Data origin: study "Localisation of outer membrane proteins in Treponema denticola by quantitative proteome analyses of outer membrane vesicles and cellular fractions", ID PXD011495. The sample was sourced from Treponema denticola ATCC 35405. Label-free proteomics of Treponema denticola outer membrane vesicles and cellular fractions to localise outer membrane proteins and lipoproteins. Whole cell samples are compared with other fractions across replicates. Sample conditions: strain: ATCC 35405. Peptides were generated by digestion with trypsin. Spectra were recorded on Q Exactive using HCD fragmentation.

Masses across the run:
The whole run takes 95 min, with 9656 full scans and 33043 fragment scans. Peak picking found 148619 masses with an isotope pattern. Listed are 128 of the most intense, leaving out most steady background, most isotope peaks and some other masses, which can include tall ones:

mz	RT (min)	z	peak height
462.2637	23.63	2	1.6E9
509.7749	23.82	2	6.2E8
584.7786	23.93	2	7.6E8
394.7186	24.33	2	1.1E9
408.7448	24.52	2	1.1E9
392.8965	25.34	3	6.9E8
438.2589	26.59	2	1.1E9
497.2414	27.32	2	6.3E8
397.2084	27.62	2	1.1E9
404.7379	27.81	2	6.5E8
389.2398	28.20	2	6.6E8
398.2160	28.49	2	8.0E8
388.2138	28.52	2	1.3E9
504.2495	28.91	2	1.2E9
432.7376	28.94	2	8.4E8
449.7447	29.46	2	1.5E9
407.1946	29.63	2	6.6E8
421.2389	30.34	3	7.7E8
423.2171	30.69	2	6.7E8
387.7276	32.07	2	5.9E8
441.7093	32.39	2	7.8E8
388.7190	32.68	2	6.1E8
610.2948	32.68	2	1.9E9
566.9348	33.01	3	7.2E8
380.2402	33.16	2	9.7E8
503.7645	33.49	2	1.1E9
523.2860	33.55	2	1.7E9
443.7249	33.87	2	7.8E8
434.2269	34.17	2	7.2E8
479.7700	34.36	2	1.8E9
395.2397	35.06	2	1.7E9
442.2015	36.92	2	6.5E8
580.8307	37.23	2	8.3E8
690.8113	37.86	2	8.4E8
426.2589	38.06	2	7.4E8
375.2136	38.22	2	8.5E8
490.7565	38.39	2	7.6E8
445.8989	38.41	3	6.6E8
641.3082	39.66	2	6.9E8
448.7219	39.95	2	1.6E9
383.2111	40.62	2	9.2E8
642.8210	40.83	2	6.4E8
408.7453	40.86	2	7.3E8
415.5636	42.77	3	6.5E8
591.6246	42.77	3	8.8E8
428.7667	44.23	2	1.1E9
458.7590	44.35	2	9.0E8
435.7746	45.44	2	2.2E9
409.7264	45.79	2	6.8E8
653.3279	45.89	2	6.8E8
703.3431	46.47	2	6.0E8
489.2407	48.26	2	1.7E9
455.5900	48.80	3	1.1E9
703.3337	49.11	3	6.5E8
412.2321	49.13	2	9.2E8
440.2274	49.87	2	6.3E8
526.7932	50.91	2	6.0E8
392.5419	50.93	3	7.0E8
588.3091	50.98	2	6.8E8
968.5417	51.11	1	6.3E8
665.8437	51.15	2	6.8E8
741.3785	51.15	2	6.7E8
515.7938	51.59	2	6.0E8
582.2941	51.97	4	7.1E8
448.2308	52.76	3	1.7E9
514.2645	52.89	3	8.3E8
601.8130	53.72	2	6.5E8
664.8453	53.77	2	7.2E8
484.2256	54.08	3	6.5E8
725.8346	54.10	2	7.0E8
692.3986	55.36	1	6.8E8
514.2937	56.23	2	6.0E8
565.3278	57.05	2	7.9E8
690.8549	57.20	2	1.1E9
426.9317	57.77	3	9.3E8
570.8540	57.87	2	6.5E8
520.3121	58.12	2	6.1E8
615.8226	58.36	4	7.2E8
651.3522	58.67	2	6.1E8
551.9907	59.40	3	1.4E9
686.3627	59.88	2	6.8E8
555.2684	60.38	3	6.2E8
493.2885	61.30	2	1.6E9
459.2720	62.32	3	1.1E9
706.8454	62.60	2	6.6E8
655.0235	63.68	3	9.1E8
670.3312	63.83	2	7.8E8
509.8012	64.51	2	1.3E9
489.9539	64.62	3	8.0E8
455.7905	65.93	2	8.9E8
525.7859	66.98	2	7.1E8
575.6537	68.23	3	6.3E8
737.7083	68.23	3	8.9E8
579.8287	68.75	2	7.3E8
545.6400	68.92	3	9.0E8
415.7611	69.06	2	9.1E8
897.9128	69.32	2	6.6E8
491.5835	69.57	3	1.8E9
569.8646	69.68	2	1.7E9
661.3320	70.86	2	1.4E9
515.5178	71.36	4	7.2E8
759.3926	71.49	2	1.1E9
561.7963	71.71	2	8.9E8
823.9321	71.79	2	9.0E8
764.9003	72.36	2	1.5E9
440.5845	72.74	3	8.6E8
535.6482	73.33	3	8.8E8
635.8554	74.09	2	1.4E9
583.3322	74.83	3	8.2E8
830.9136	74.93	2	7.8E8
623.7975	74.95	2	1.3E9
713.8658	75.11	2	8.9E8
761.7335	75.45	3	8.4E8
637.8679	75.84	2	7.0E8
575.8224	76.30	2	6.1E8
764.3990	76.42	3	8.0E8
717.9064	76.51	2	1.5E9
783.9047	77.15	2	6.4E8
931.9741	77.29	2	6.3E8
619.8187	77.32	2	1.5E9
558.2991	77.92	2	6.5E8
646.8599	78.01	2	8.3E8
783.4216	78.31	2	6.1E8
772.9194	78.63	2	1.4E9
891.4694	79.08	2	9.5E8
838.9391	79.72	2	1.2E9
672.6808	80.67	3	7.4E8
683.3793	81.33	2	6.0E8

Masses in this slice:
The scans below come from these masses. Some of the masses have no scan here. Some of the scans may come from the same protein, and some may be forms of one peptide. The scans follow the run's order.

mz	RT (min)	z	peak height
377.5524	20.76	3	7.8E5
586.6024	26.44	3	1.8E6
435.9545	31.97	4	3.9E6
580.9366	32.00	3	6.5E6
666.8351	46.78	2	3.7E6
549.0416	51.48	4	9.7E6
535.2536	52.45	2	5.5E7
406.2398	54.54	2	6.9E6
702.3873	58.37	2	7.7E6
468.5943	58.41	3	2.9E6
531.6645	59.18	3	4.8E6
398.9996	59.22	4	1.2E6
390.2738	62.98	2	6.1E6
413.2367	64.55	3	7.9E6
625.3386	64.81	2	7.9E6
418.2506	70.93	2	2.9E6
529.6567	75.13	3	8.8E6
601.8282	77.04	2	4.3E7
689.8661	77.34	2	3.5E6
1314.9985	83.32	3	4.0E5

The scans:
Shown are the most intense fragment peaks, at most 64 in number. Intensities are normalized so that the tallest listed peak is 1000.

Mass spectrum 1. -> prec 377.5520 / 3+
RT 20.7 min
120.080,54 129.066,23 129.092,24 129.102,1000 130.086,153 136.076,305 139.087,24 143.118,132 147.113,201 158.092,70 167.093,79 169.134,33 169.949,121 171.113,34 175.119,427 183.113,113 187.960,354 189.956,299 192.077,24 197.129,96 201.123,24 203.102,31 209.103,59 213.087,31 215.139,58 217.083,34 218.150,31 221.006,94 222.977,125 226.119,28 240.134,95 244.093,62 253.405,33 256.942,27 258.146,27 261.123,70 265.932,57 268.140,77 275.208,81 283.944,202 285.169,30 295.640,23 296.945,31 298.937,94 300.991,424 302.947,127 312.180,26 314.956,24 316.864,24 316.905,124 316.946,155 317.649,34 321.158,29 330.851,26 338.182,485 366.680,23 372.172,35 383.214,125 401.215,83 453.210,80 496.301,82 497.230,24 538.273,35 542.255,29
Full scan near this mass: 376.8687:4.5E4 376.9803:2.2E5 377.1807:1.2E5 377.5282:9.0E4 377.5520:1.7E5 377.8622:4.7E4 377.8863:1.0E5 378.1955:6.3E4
Candidate: no reliable match

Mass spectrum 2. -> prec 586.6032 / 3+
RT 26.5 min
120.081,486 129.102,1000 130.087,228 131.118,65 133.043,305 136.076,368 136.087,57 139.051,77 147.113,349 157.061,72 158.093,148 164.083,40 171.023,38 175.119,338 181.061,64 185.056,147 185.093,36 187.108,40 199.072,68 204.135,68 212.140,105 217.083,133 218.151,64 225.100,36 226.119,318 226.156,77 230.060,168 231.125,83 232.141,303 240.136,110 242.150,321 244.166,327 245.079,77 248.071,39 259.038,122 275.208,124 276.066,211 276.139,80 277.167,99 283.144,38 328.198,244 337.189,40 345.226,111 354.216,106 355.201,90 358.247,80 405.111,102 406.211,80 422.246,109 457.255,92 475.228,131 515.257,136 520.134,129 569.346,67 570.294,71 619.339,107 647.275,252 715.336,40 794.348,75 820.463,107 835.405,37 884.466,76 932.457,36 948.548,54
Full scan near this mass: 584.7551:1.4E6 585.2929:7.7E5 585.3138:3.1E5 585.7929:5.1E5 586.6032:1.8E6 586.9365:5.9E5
Candidate: C(cam)DEDPQKTDFVM(ox)KK with an M+1 precursor (99%)
Protein: Lipoprotein (TDE_0325, Q73QW8)
Peak assignments: 120.081 is imm F, 129.102 is y1-H2O, 130.087 is y1-NH3, 133.043 is a1, 147.113 is y1, 248.071 is a2, 275.208 is y2, 276.066 is b2, 354.216 is int(PQK), 358.247 is y3-CH4SO, 405.111 is b3, 422.246 is y3, 520.134 is b4, 570.294 is int(PQKTD), 619.339 is y10(2+), 820.463 is y7-CH4SO, 884.466 is y7

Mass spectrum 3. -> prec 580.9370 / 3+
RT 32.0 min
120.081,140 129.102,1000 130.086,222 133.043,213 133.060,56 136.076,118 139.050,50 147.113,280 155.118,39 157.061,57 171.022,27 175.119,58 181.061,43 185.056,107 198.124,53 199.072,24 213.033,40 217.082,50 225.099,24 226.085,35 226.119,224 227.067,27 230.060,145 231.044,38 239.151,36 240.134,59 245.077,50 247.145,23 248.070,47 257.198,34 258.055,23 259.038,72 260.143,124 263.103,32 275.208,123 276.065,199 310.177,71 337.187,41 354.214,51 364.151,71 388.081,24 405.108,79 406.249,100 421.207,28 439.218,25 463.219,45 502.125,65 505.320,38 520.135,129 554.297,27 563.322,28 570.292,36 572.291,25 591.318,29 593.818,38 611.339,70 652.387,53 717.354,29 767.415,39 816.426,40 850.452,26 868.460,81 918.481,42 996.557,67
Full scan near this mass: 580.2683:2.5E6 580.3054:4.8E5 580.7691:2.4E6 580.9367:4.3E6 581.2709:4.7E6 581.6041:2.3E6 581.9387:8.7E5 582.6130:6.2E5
Candidate: C(cam)DEDPQKTDFVMKK (99%)
Protein: Lipoprotein (TDE_0325, Q73QW8)
Peak assignments: 120.081 is imm F, 129.102 is y1-H2O, 130.086 is y1-NH3, 133.043 is a1, 147.113 is y1, 248.070 is a2, 257.198 is y2-H2O, 258.055 is b2-H2O, 275.208 is y2, 276.065 is b2, 354.214 is int(PQK), 364.151 is int(TDF), 405.108 is b3, 406.249 is y3, 463.219 is int(TDFV), 502.125 is b4-H2O, 505.320 is y4, 520.135 is b4, 554.297 is y9-NH3(2+), 570.292 is int(PQKTD), 611.339 is y10(2+), 652.387 is y5, 717.354 is int(PQKTDF), 767.415 is y6, 850.452 is y7-H2O, 868.460 is y7, 996.557 is y8

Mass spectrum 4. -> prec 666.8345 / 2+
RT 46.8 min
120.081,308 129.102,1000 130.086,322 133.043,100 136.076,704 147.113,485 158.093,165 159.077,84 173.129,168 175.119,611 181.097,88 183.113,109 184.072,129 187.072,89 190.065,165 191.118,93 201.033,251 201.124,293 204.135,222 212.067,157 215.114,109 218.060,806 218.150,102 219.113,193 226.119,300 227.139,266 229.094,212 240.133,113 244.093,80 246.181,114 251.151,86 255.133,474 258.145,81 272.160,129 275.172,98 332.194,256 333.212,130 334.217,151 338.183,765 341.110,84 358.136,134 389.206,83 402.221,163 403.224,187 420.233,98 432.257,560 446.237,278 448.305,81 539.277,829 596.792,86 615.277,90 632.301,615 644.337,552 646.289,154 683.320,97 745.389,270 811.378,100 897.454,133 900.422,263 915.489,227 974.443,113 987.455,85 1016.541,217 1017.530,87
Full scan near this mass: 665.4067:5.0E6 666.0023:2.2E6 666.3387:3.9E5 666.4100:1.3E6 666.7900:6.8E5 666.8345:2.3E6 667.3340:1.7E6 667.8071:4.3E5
Candidate: GC(cam)VTGLIGENGAGK (99%)
Protein: ABC transporter, ATP-binding protein (TDE_2649, Q73JC6)
Peak assignments: 129.102 is y1-H2O, 130.086 is y1-NH3, 133.043 is imm C(cam), 147.113 is y1, 190.065 is a2, 204.135 is y2, 218.060 is b2, 258.145 is y3-NH3, 272.160 is int(TGL), 275.172 is y3, 332.194 is y4, 358.136 is int(GENG), 446.237 is y5, 615.277 is y7-NH3, 632.301 is y7, 745.389 is y8, 915.489 is y10, 1016.541 is y11

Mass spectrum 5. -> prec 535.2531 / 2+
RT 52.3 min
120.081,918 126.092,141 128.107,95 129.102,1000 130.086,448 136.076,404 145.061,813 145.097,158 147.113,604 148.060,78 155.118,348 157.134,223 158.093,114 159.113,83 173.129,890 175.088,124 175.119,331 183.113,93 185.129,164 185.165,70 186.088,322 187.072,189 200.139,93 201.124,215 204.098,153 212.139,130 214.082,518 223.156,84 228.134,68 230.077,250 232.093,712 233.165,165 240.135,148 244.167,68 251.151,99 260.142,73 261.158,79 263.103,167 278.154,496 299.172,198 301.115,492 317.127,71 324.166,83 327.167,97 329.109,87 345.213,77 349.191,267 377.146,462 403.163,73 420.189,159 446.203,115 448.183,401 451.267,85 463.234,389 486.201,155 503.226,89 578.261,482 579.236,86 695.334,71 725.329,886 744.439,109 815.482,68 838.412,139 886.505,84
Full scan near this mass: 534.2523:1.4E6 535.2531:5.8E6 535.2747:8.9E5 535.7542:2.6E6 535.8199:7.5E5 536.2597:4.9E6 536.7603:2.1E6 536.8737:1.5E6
Candidate: none found

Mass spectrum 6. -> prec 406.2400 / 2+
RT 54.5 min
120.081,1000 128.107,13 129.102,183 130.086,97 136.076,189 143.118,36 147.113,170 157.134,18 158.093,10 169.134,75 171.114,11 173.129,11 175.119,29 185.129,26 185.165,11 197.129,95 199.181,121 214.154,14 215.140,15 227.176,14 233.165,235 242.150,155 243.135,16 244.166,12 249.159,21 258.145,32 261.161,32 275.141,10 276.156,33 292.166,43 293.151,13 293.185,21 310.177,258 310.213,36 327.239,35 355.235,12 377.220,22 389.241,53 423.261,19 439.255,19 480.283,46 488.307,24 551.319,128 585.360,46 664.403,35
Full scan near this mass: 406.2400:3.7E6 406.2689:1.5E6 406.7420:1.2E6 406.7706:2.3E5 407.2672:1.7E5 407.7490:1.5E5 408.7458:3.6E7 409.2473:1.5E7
Candidate: FLAGIYK (99%)
Protein: ABC transporter, ATP-binding protein (TDE_2649, Q73JC6)
Peak assignments: 120.081 is imm F, 129.102 is y1-H2O, 130.086 is y1-NH3, 136.076 is imm Y, 143.118 is int(GI-CO), 147.113 is y1, 157.134 is int(LA-CO), 171.114 is int(GI), 185.129 is int(LA), 233.165 is a2, 242.150 is int(LAG), 261.161 is b2, 292.166 is y2-H2O, 293.151 is y2-NH3, 310.177 is y2, 355.235 is int(LAGI), 423.261 is y3, 480.283 is y4, 551.319 is y5, 664.403 is y6

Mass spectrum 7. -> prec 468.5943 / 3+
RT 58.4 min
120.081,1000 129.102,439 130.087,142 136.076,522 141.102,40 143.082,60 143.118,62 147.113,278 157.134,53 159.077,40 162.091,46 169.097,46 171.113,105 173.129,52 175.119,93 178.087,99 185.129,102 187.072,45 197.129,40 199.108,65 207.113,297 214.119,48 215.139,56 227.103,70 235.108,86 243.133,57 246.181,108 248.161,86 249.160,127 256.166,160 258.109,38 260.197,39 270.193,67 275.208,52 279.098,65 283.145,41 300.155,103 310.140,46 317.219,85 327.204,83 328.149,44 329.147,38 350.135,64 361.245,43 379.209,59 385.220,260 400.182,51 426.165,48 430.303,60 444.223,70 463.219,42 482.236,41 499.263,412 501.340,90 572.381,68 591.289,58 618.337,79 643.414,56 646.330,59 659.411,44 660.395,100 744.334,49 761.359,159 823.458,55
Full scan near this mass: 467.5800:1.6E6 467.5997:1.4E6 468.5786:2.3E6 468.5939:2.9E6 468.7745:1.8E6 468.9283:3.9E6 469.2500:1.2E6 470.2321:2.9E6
Candidate: RIDNFDAAALAVK (99%)
Protein: Lipoprotein (TDE_0325, Q73QW8)
Peak assignments: 120.081 is imm F, 129.102 is y1-H2O, 130.087 is y1-NH3, 143.082 is int(AA), 143.118 is int(AV-CO), 147.113 is y1, 157.134 is int(AL-CO), 159.077 is int(DA-CO), 171.113 is int(AV), 185.129 is int(AL), 187.072 is int(DA), 214.119 is int(AAA), 246.181 is y2, 256.166 is int(AAL), 258.109 is int(DAA), 270.193 is b2, 317.219 is y3, 327.204 is int(AAAL), 329.147 is int(DAAA), 385.220 is b3, 430.303 is y4, 482.236 is b4-NH3, 499.263 is b4, 501.340 is y5, 572.381 is y6, 618.337 is a5, 643.414 is y7, 646.330 is b5, 744.334 is b6-NH3, 761.359 is b6

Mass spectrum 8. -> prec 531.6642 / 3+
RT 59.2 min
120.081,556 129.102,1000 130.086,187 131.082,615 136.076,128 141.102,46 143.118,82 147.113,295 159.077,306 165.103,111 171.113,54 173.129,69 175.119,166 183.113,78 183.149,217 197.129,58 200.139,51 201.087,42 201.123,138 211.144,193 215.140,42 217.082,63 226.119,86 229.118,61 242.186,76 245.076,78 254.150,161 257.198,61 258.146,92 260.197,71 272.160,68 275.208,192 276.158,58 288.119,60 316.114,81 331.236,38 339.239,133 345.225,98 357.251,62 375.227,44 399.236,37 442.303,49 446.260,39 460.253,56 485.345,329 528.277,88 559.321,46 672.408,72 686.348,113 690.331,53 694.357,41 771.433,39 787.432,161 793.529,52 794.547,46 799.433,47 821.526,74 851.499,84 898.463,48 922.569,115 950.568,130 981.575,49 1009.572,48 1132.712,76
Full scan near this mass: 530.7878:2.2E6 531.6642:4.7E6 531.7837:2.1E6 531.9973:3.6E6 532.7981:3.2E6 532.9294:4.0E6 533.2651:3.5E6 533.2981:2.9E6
Candidate: SAELERIPLVPLKK (99%)
Protein: Lipoprotein (TDE_0325, Q73QW8)
Peak assignments: 129.102 is y1-H2O, 130.086 is y1-NH3, 131.082 is a2, 147.113 is y1, 159.077 is b2, 257.198 is y2-H2O, 275.208 is y2, 288.119 is b3, 339.239 is int(PLK), 399.236 is int(LER), 485.345 is y4, 528.277 is int(ELER), 686.348 is b6, 771.433 is a7, 794.547 is y7, 799.433 is b7, 981.575 is a9, 1009.572 is b9

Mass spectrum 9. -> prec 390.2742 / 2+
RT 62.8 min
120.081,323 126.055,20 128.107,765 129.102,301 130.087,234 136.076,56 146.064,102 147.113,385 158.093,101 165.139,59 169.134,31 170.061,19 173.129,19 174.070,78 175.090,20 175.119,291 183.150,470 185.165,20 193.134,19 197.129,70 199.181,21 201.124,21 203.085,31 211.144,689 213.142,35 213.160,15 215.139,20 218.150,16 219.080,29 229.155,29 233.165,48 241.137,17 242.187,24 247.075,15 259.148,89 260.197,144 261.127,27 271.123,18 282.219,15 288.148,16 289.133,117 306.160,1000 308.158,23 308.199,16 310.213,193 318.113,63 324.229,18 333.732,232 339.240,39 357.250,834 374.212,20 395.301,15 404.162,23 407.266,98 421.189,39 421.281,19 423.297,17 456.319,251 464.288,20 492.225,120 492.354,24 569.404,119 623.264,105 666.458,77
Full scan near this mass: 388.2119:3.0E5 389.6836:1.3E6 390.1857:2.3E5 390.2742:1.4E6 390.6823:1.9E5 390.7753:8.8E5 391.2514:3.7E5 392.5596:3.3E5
Candidate: IPLVPLK (99%)
Protein: Lipoprotein (TDE_0325, Q73QW8)
Peak assignments: 129.102 is y1-H2O, 130.087 is y1-NH3, 147.113 is y1, 169.134 is int(VP-CO), 183.150 is a2, 185.165 is int(LV-CO), 193.134 is b2-H2O, 197.129 is int(VP), 211.144 is b2, 213.160 is int(LV), 242.187 is y2-H2O, 260.197 is y2, 310.213 is int(PLV), 324.229 is b3, 333.732 is y6(2+), 339.240 is y3-H2O, 357.250 is y3, 395.301 is a4, 407.266 is int(PLVP), 423.297 is b4, 456.319 is y4, 569.404 is y5, 666.458 is y6

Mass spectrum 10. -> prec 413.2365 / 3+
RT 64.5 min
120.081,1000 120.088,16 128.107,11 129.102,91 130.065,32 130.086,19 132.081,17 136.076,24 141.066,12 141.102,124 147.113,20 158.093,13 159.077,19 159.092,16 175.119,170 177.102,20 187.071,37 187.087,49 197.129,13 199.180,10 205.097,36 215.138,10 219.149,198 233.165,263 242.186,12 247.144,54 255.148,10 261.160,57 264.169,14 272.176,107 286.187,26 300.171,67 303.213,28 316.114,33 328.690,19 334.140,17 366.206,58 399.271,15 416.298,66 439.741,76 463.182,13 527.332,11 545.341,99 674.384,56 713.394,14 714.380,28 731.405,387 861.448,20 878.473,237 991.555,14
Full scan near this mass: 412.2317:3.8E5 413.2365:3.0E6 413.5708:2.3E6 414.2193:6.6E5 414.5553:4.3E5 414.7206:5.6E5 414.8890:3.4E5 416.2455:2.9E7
Candidate: VFLFGEELKR (99%)
Protein: ABC transporter, ATP-binding protein (TDE_2649, Q73JC6)
Peak assignments: 120.081 is imm F, 158.093 is y1-NH3, 159.077 is int(GE-CO), 175.119 is y1, 177.102 is int(FG-CO), 187.071 is int(GE), 205.097 is int(FG), 219.149 is a2, 233.165 is int(FL-CO), 242.186 is int(LK), 247.144 is b2, 261.160 is int(FL), 264.169 is y4-H2O(2+), 286.187 is y2-NH3, 303.213 is y2, 316.114 is int(GEE), 328.690 is y5-H2O(2+), 334.140 is int(FGE), 366.206 is y6(2+), 399.271 is y3-NH3, 416.298 is y3, 439.741 is y7(2+), 463.182 is int(FGEE), 527.332 is y4-H2O, 545.341 is y4, 674.384 is y5, 713.394 is y6-H2O, 714.380 is y6-NH3, 731.405 is y6, 861.448 is y7-NH3, 878.473 is y7, 991.555 is y8

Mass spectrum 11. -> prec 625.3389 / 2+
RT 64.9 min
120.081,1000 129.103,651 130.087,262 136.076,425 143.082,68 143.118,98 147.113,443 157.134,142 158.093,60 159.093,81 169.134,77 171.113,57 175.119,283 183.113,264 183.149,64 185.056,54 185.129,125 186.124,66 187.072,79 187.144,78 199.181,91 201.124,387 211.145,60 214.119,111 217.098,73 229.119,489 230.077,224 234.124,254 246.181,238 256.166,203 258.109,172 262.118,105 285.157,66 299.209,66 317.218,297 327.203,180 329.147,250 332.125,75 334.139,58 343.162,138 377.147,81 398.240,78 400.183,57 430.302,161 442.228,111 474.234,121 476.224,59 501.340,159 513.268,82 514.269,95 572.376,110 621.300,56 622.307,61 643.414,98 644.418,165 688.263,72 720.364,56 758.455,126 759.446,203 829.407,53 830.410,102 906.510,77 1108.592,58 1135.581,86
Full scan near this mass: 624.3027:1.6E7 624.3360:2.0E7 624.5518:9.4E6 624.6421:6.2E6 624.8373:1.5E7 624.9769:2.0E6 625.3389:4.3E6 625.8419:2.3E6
Candidate: IDNFDAAALAVK with an M+2 precursor (99%)
Protein: Lipoprotein (TDE_0325, Q73QW8)
Peak assignments: 120.081 is imm F, 129.103 is y1-H2O, 130.087 is y1-NH3, 147.113 is y1, 201.124 is a2, 214.119 is int(AAA), 229.119 is b2, 246.181 is y2, 256.166 is int(AAL), 258.109 is int(DAA), 299.209 is y3-H2O, 317.218 is y3, 327.203 is int(AAAL), 329.147 is int(DAAA), 334.139 is int(FDA), 343.162 is b3, 377.147 is int(DNF), 430.302 is y4, 501.340 is y5, 572.376 is y6, 643.414 is y7, 644.418 is y7 M+1

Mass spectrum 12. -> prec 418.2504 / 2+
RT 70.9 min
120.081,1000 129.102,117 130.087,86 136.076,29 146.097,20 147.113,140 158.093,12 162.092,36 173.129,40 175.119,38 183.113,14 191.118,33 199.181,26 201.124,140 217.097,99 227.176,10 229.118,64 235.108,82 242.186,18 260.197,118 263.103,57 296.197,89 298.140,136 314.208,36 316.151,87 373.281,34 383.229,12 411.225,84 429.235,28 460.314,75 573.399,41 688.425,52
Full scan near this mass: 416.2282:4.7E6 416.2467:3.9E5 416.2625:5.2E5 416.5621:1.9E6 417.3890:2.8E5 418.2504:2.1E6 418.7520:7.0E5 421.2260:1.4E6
Candidate: FDISLIK (99%)
Protein: Type II restriction endonuclease TdeI (tdeIR, Q73N87)
Peak assignments: 120.081 is imm F, 129.102 is y1-H2O, 130.087 is y1-NH3, 147.113 is y1, 173.129 is int(IS-CO), 183.113 is int(IS-H2O), 199.181 is int(LI-CO), 201.124 is int(IS), 227.176 is int(LI), 229.118 is int(DI), 235.108 is a2, 242.186 is y2-H2O, 260.197 is y2, 263.103 is b2, 296.197 is int(ISL-H2O), 298.140 is int(DIS-H2O), 314.208 is int(ISL), 316.151 is int(DIS), 373.281 is y3, 429.235 is int(DISL), 460.314 is y4, 573.399 is y5, 688.425 is y6

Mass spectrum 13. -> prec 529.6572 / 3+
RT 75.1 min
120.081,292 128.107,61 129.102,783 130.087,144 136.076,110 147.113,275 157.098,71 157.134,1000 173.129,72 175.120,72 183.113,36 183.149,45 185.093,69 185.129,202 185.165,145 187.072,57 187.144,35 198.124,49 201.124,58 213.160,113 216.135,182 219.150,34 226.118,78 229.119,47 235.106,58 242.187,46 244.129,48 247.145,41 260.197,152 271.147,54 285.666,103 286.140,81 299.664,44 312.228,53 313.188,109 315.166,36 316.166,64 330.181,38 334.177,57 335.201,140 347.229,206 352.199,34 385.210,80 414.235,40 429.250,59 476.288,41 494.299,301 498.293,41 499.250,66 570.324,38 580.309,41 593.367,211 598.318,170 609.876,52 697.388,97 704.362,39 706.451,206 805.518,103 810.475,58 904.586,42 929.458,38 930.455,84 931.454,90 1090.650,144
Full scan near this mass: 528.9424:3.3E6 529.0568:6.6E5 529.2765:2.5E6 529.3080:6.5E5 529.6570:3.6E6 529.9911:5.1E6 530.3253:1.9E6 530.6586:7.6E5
Candidate: ALPSKGEVVLVFSLK (99%)
Protein: Lipoprotein (TDE_0325, Q73QW8)
Peak assignments: 120.081 is imm F, 129.102 is y1-H2O, 130.087 is y1-NH3, 147.113 is y1, 157.098 is int(PS-CO), 157.134 is a2, 173.129 is int(SL-CO), 183.113 is int(SL-H2O), 185.093 is int(PS), 185.129 is b2, 185.165 is int(VL-CO), 187.072 is int(GE), 198.124 is int(SK-H2O), 201.124 is int(SL), 213.160 is int(VL), 216.135 is int(SK), 219.150 is int(VF-CO), 229.119 is int(EV), 235.106 is int(FS), 242.187 is y2-H2O, 247.145 is int(VF), 260.197 is y2, 286.140 is int(GEV), 312.228 is int(VVL), 313.188 is int(PSK), 315.166 is int(KGE), 316.166 is int(VFS-H2O), 334.177 is int(VFS), 347.229 is y3, 385.210 is int(GEVV), 414.235 is int(KGEV), 476.288 is y4-H2O, 494.299 is y4, 499.250 is int(PSKGE), 593.367 is y5, 598.318 is int(PSKGEV), 609.876 is y11(2+), 706.451 is y6, 805.518 is y7, 904.586 is y8, 1090.650 is y10

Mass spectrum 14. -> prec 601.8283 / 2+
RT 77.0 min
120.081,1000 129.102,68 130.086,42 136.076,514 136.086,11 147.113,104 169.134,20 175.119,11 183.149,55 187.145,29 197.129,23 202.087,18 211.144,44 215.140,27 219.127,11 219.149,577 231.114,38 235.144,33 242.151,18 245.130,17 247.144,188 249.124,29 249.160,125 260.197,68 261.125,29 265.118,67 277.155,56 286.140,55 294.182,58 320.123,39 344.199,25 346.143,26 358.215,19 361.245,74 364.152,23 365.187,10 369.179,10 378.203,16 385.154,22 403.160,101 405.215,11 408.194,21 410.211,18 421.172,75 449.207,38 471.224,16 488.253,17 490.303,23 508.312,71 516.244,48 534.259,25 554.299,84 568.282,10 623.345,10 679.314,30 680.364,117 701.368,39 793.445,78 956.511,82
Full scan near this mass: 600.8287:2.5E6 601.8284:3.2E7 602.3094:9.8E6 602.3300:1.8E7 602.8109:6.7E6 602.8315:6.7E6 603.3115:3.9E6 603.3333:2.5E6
Candidate: FVYLGDFTIK (99%)
Protein: Lipoprotein (TDE_0325, Q73QW8)
Peak assignments: 120.081 is imm F, 129.102 is y1-H2O, 130.086 is y1-NH3, 136.076 is imm Y, 147.113 is y1, 187.145 is int(TI-CO), 197.129 is int(TI-H2O), 215.140 is int(TI), 219.149 is a2, 231.114 is int(FT-H2O), 247.144 is b2, 249.124 is int(FT), 249.160 is int(YL-CO), 260.197 is y2, 277.155 is int(YL), 286.140 is int(LGD), 320.123 is int(GDF), 346.143 is int(DFT-H2O), 361.245 is y3, 364.152 is int(DFT), 410.211 is b3, 421.172 is int(GDFT), 449.207 is int(YLGD), 490.303 is y4-H2O, 508.312 is y4, 623.345 is y5, 680.364 is y6, 793.445 is y7, 956.511 is y8

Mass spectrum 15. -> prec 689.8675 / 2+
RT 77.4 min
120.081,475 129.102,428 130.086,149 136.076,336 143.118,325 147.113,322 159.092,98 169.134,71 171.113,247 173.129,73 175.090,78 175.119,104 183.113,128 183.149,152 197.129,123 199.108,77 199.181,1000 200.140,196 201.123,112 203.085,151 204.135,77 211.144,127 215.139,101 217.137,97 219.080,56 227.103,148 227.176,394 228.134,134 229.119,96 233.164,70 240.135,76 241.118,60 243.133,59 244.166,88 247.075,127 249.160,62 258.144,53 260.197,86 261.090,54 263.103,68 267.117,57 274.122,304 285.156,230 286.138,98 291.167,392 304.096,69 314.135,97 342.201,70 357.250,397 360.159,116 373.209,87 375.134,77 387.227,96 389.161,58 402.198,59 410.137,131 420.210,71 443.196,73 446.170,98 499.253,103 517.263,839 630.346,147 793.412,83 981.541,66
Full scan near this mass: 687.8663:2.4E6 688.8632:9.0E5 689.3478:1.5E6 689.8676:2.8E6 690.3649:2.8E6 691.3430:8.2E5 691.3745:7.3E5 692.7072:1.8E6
Candidate: LLLDMYLPESGK (99%)
Protein: ABC transporter, ATP-binding protein (TDE_2649, Q73JC6)
Peak assignments: 129.102 is y1-H2O, 130.086 is y1-NH3, 136.076 is imm Y, 147.113 is y1, 199.181 is a2, 204.135 is y2, 227.176 is b2, 291.167 is y3, 314.135 is int(PES), 342.201 is int(LLD), 360.159 is int(LDM), 402.198 is y4-H2O, 410.137 is int(DMY), 420.210 is y4, 499.253 is y5-H2O, 517.263 is y5, 630.346 is y6, 793.412 is y7

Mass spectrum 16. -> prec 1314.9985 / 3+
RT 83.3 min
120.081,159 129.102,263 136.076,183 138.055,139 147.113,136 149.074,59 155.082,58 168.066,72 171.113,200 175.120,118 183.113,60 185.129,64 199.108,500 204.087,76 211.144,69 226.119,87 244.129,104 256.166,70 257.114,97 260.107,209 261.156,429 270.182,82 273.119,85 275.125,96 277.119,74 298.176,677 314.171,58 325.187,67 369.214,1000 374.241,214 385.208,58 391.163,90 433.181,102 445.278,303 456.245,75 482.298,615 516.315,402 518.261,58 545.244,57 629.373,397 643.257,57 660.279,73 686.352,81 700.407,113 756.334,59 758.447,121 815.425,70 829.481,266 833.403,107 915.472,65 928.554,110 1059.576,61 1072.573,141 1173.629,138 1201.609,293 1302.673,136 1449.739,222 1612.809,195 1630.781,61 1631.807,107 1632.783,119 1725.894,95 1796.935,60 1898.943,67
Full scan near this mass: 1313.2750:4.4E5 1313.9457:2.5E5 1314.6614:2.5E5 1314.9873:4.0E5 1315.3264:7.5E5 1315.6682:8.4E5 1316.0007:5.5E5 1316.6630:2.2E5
Candidate: unidentified

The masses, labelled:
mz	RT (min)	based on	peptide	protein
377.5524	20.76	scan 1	unlabelled	-
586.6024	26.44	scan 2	C(cam)DEDPQKTDFVM(ox)KK with an M+1 precursor	Lipoprotein (Q73QW8)
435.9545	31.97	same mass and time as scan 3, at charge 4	C(cam)DEDPQKTDFVMKK	Lipoprotein (Q73QW8)
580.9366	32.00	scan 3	C(cam)DEDPQKTDFVMKK	Lipoprotein (Q73QW8)
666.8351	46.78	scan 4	GC(cam)VTGLIGENGAGK	ABC transporter, ATP-binding protein (Q73JC6)
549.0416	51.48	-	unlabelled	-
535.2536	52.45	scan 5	unlabelled	-
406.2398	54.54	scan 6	FLAGIYK	ABC transporter, ATP-binding protein (Q73JC6)
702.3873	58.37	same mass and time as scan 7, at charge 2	RIDNFDAAALAVK	Lipoprotein (Q73QW8)
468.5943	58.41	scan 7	RIDNFDAAALAVK	Lipoprotein (Q73QW8)
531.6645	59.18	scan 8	SAELERIPLVPLKK	Lipoprotein (Q73QW8)
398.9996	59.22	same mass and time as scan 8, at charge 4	SAELERIPLVPLKK	Lipoprotein (Q73QW8)
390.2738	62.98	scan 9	IPLVPLK	Lipoprotein (Q73QW8)
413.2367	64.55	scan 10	VFLFGEELKR	ABC transporter, ATP-binding protein (Q73JC6)
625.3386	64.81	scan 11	IDNFDAAALAVK with an M+2 precursor	Lipoprotein (Q73QW8)
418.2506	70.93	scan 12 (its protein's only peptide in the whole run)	FDISLIK	tdeIR (rests on one peptide)
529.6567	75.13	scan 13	ALPSKGEVVLVFSLK	Lipoprotein (Q73QW8)
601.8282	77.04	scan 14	FVYLGDFTIK	Lipoprotein (Q73QW8)
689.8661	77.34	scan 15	LLLDMYLPESGK	ABC transporter, ATP-binding protein (Q73JC6)
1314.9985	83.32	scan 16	unlabelled	-

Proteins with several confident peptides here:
- Scans 2, 3, 7, 8, 9, 11, 13 and 14: 7 peptides of Lipoprotein (TDE_0325, Q73QW8). These scans cover residues 29-43, 91-104, 147-156, 169-181 and 187-200 of its 200 residues.
- Scans 4, 6, 10 and 15: 4 peptides of ABC transporter, ATP-binding protein (TDE_2649, Q73JC6). These scans cover residues 35-48, 54-75 and 105-111 of its 289 residues.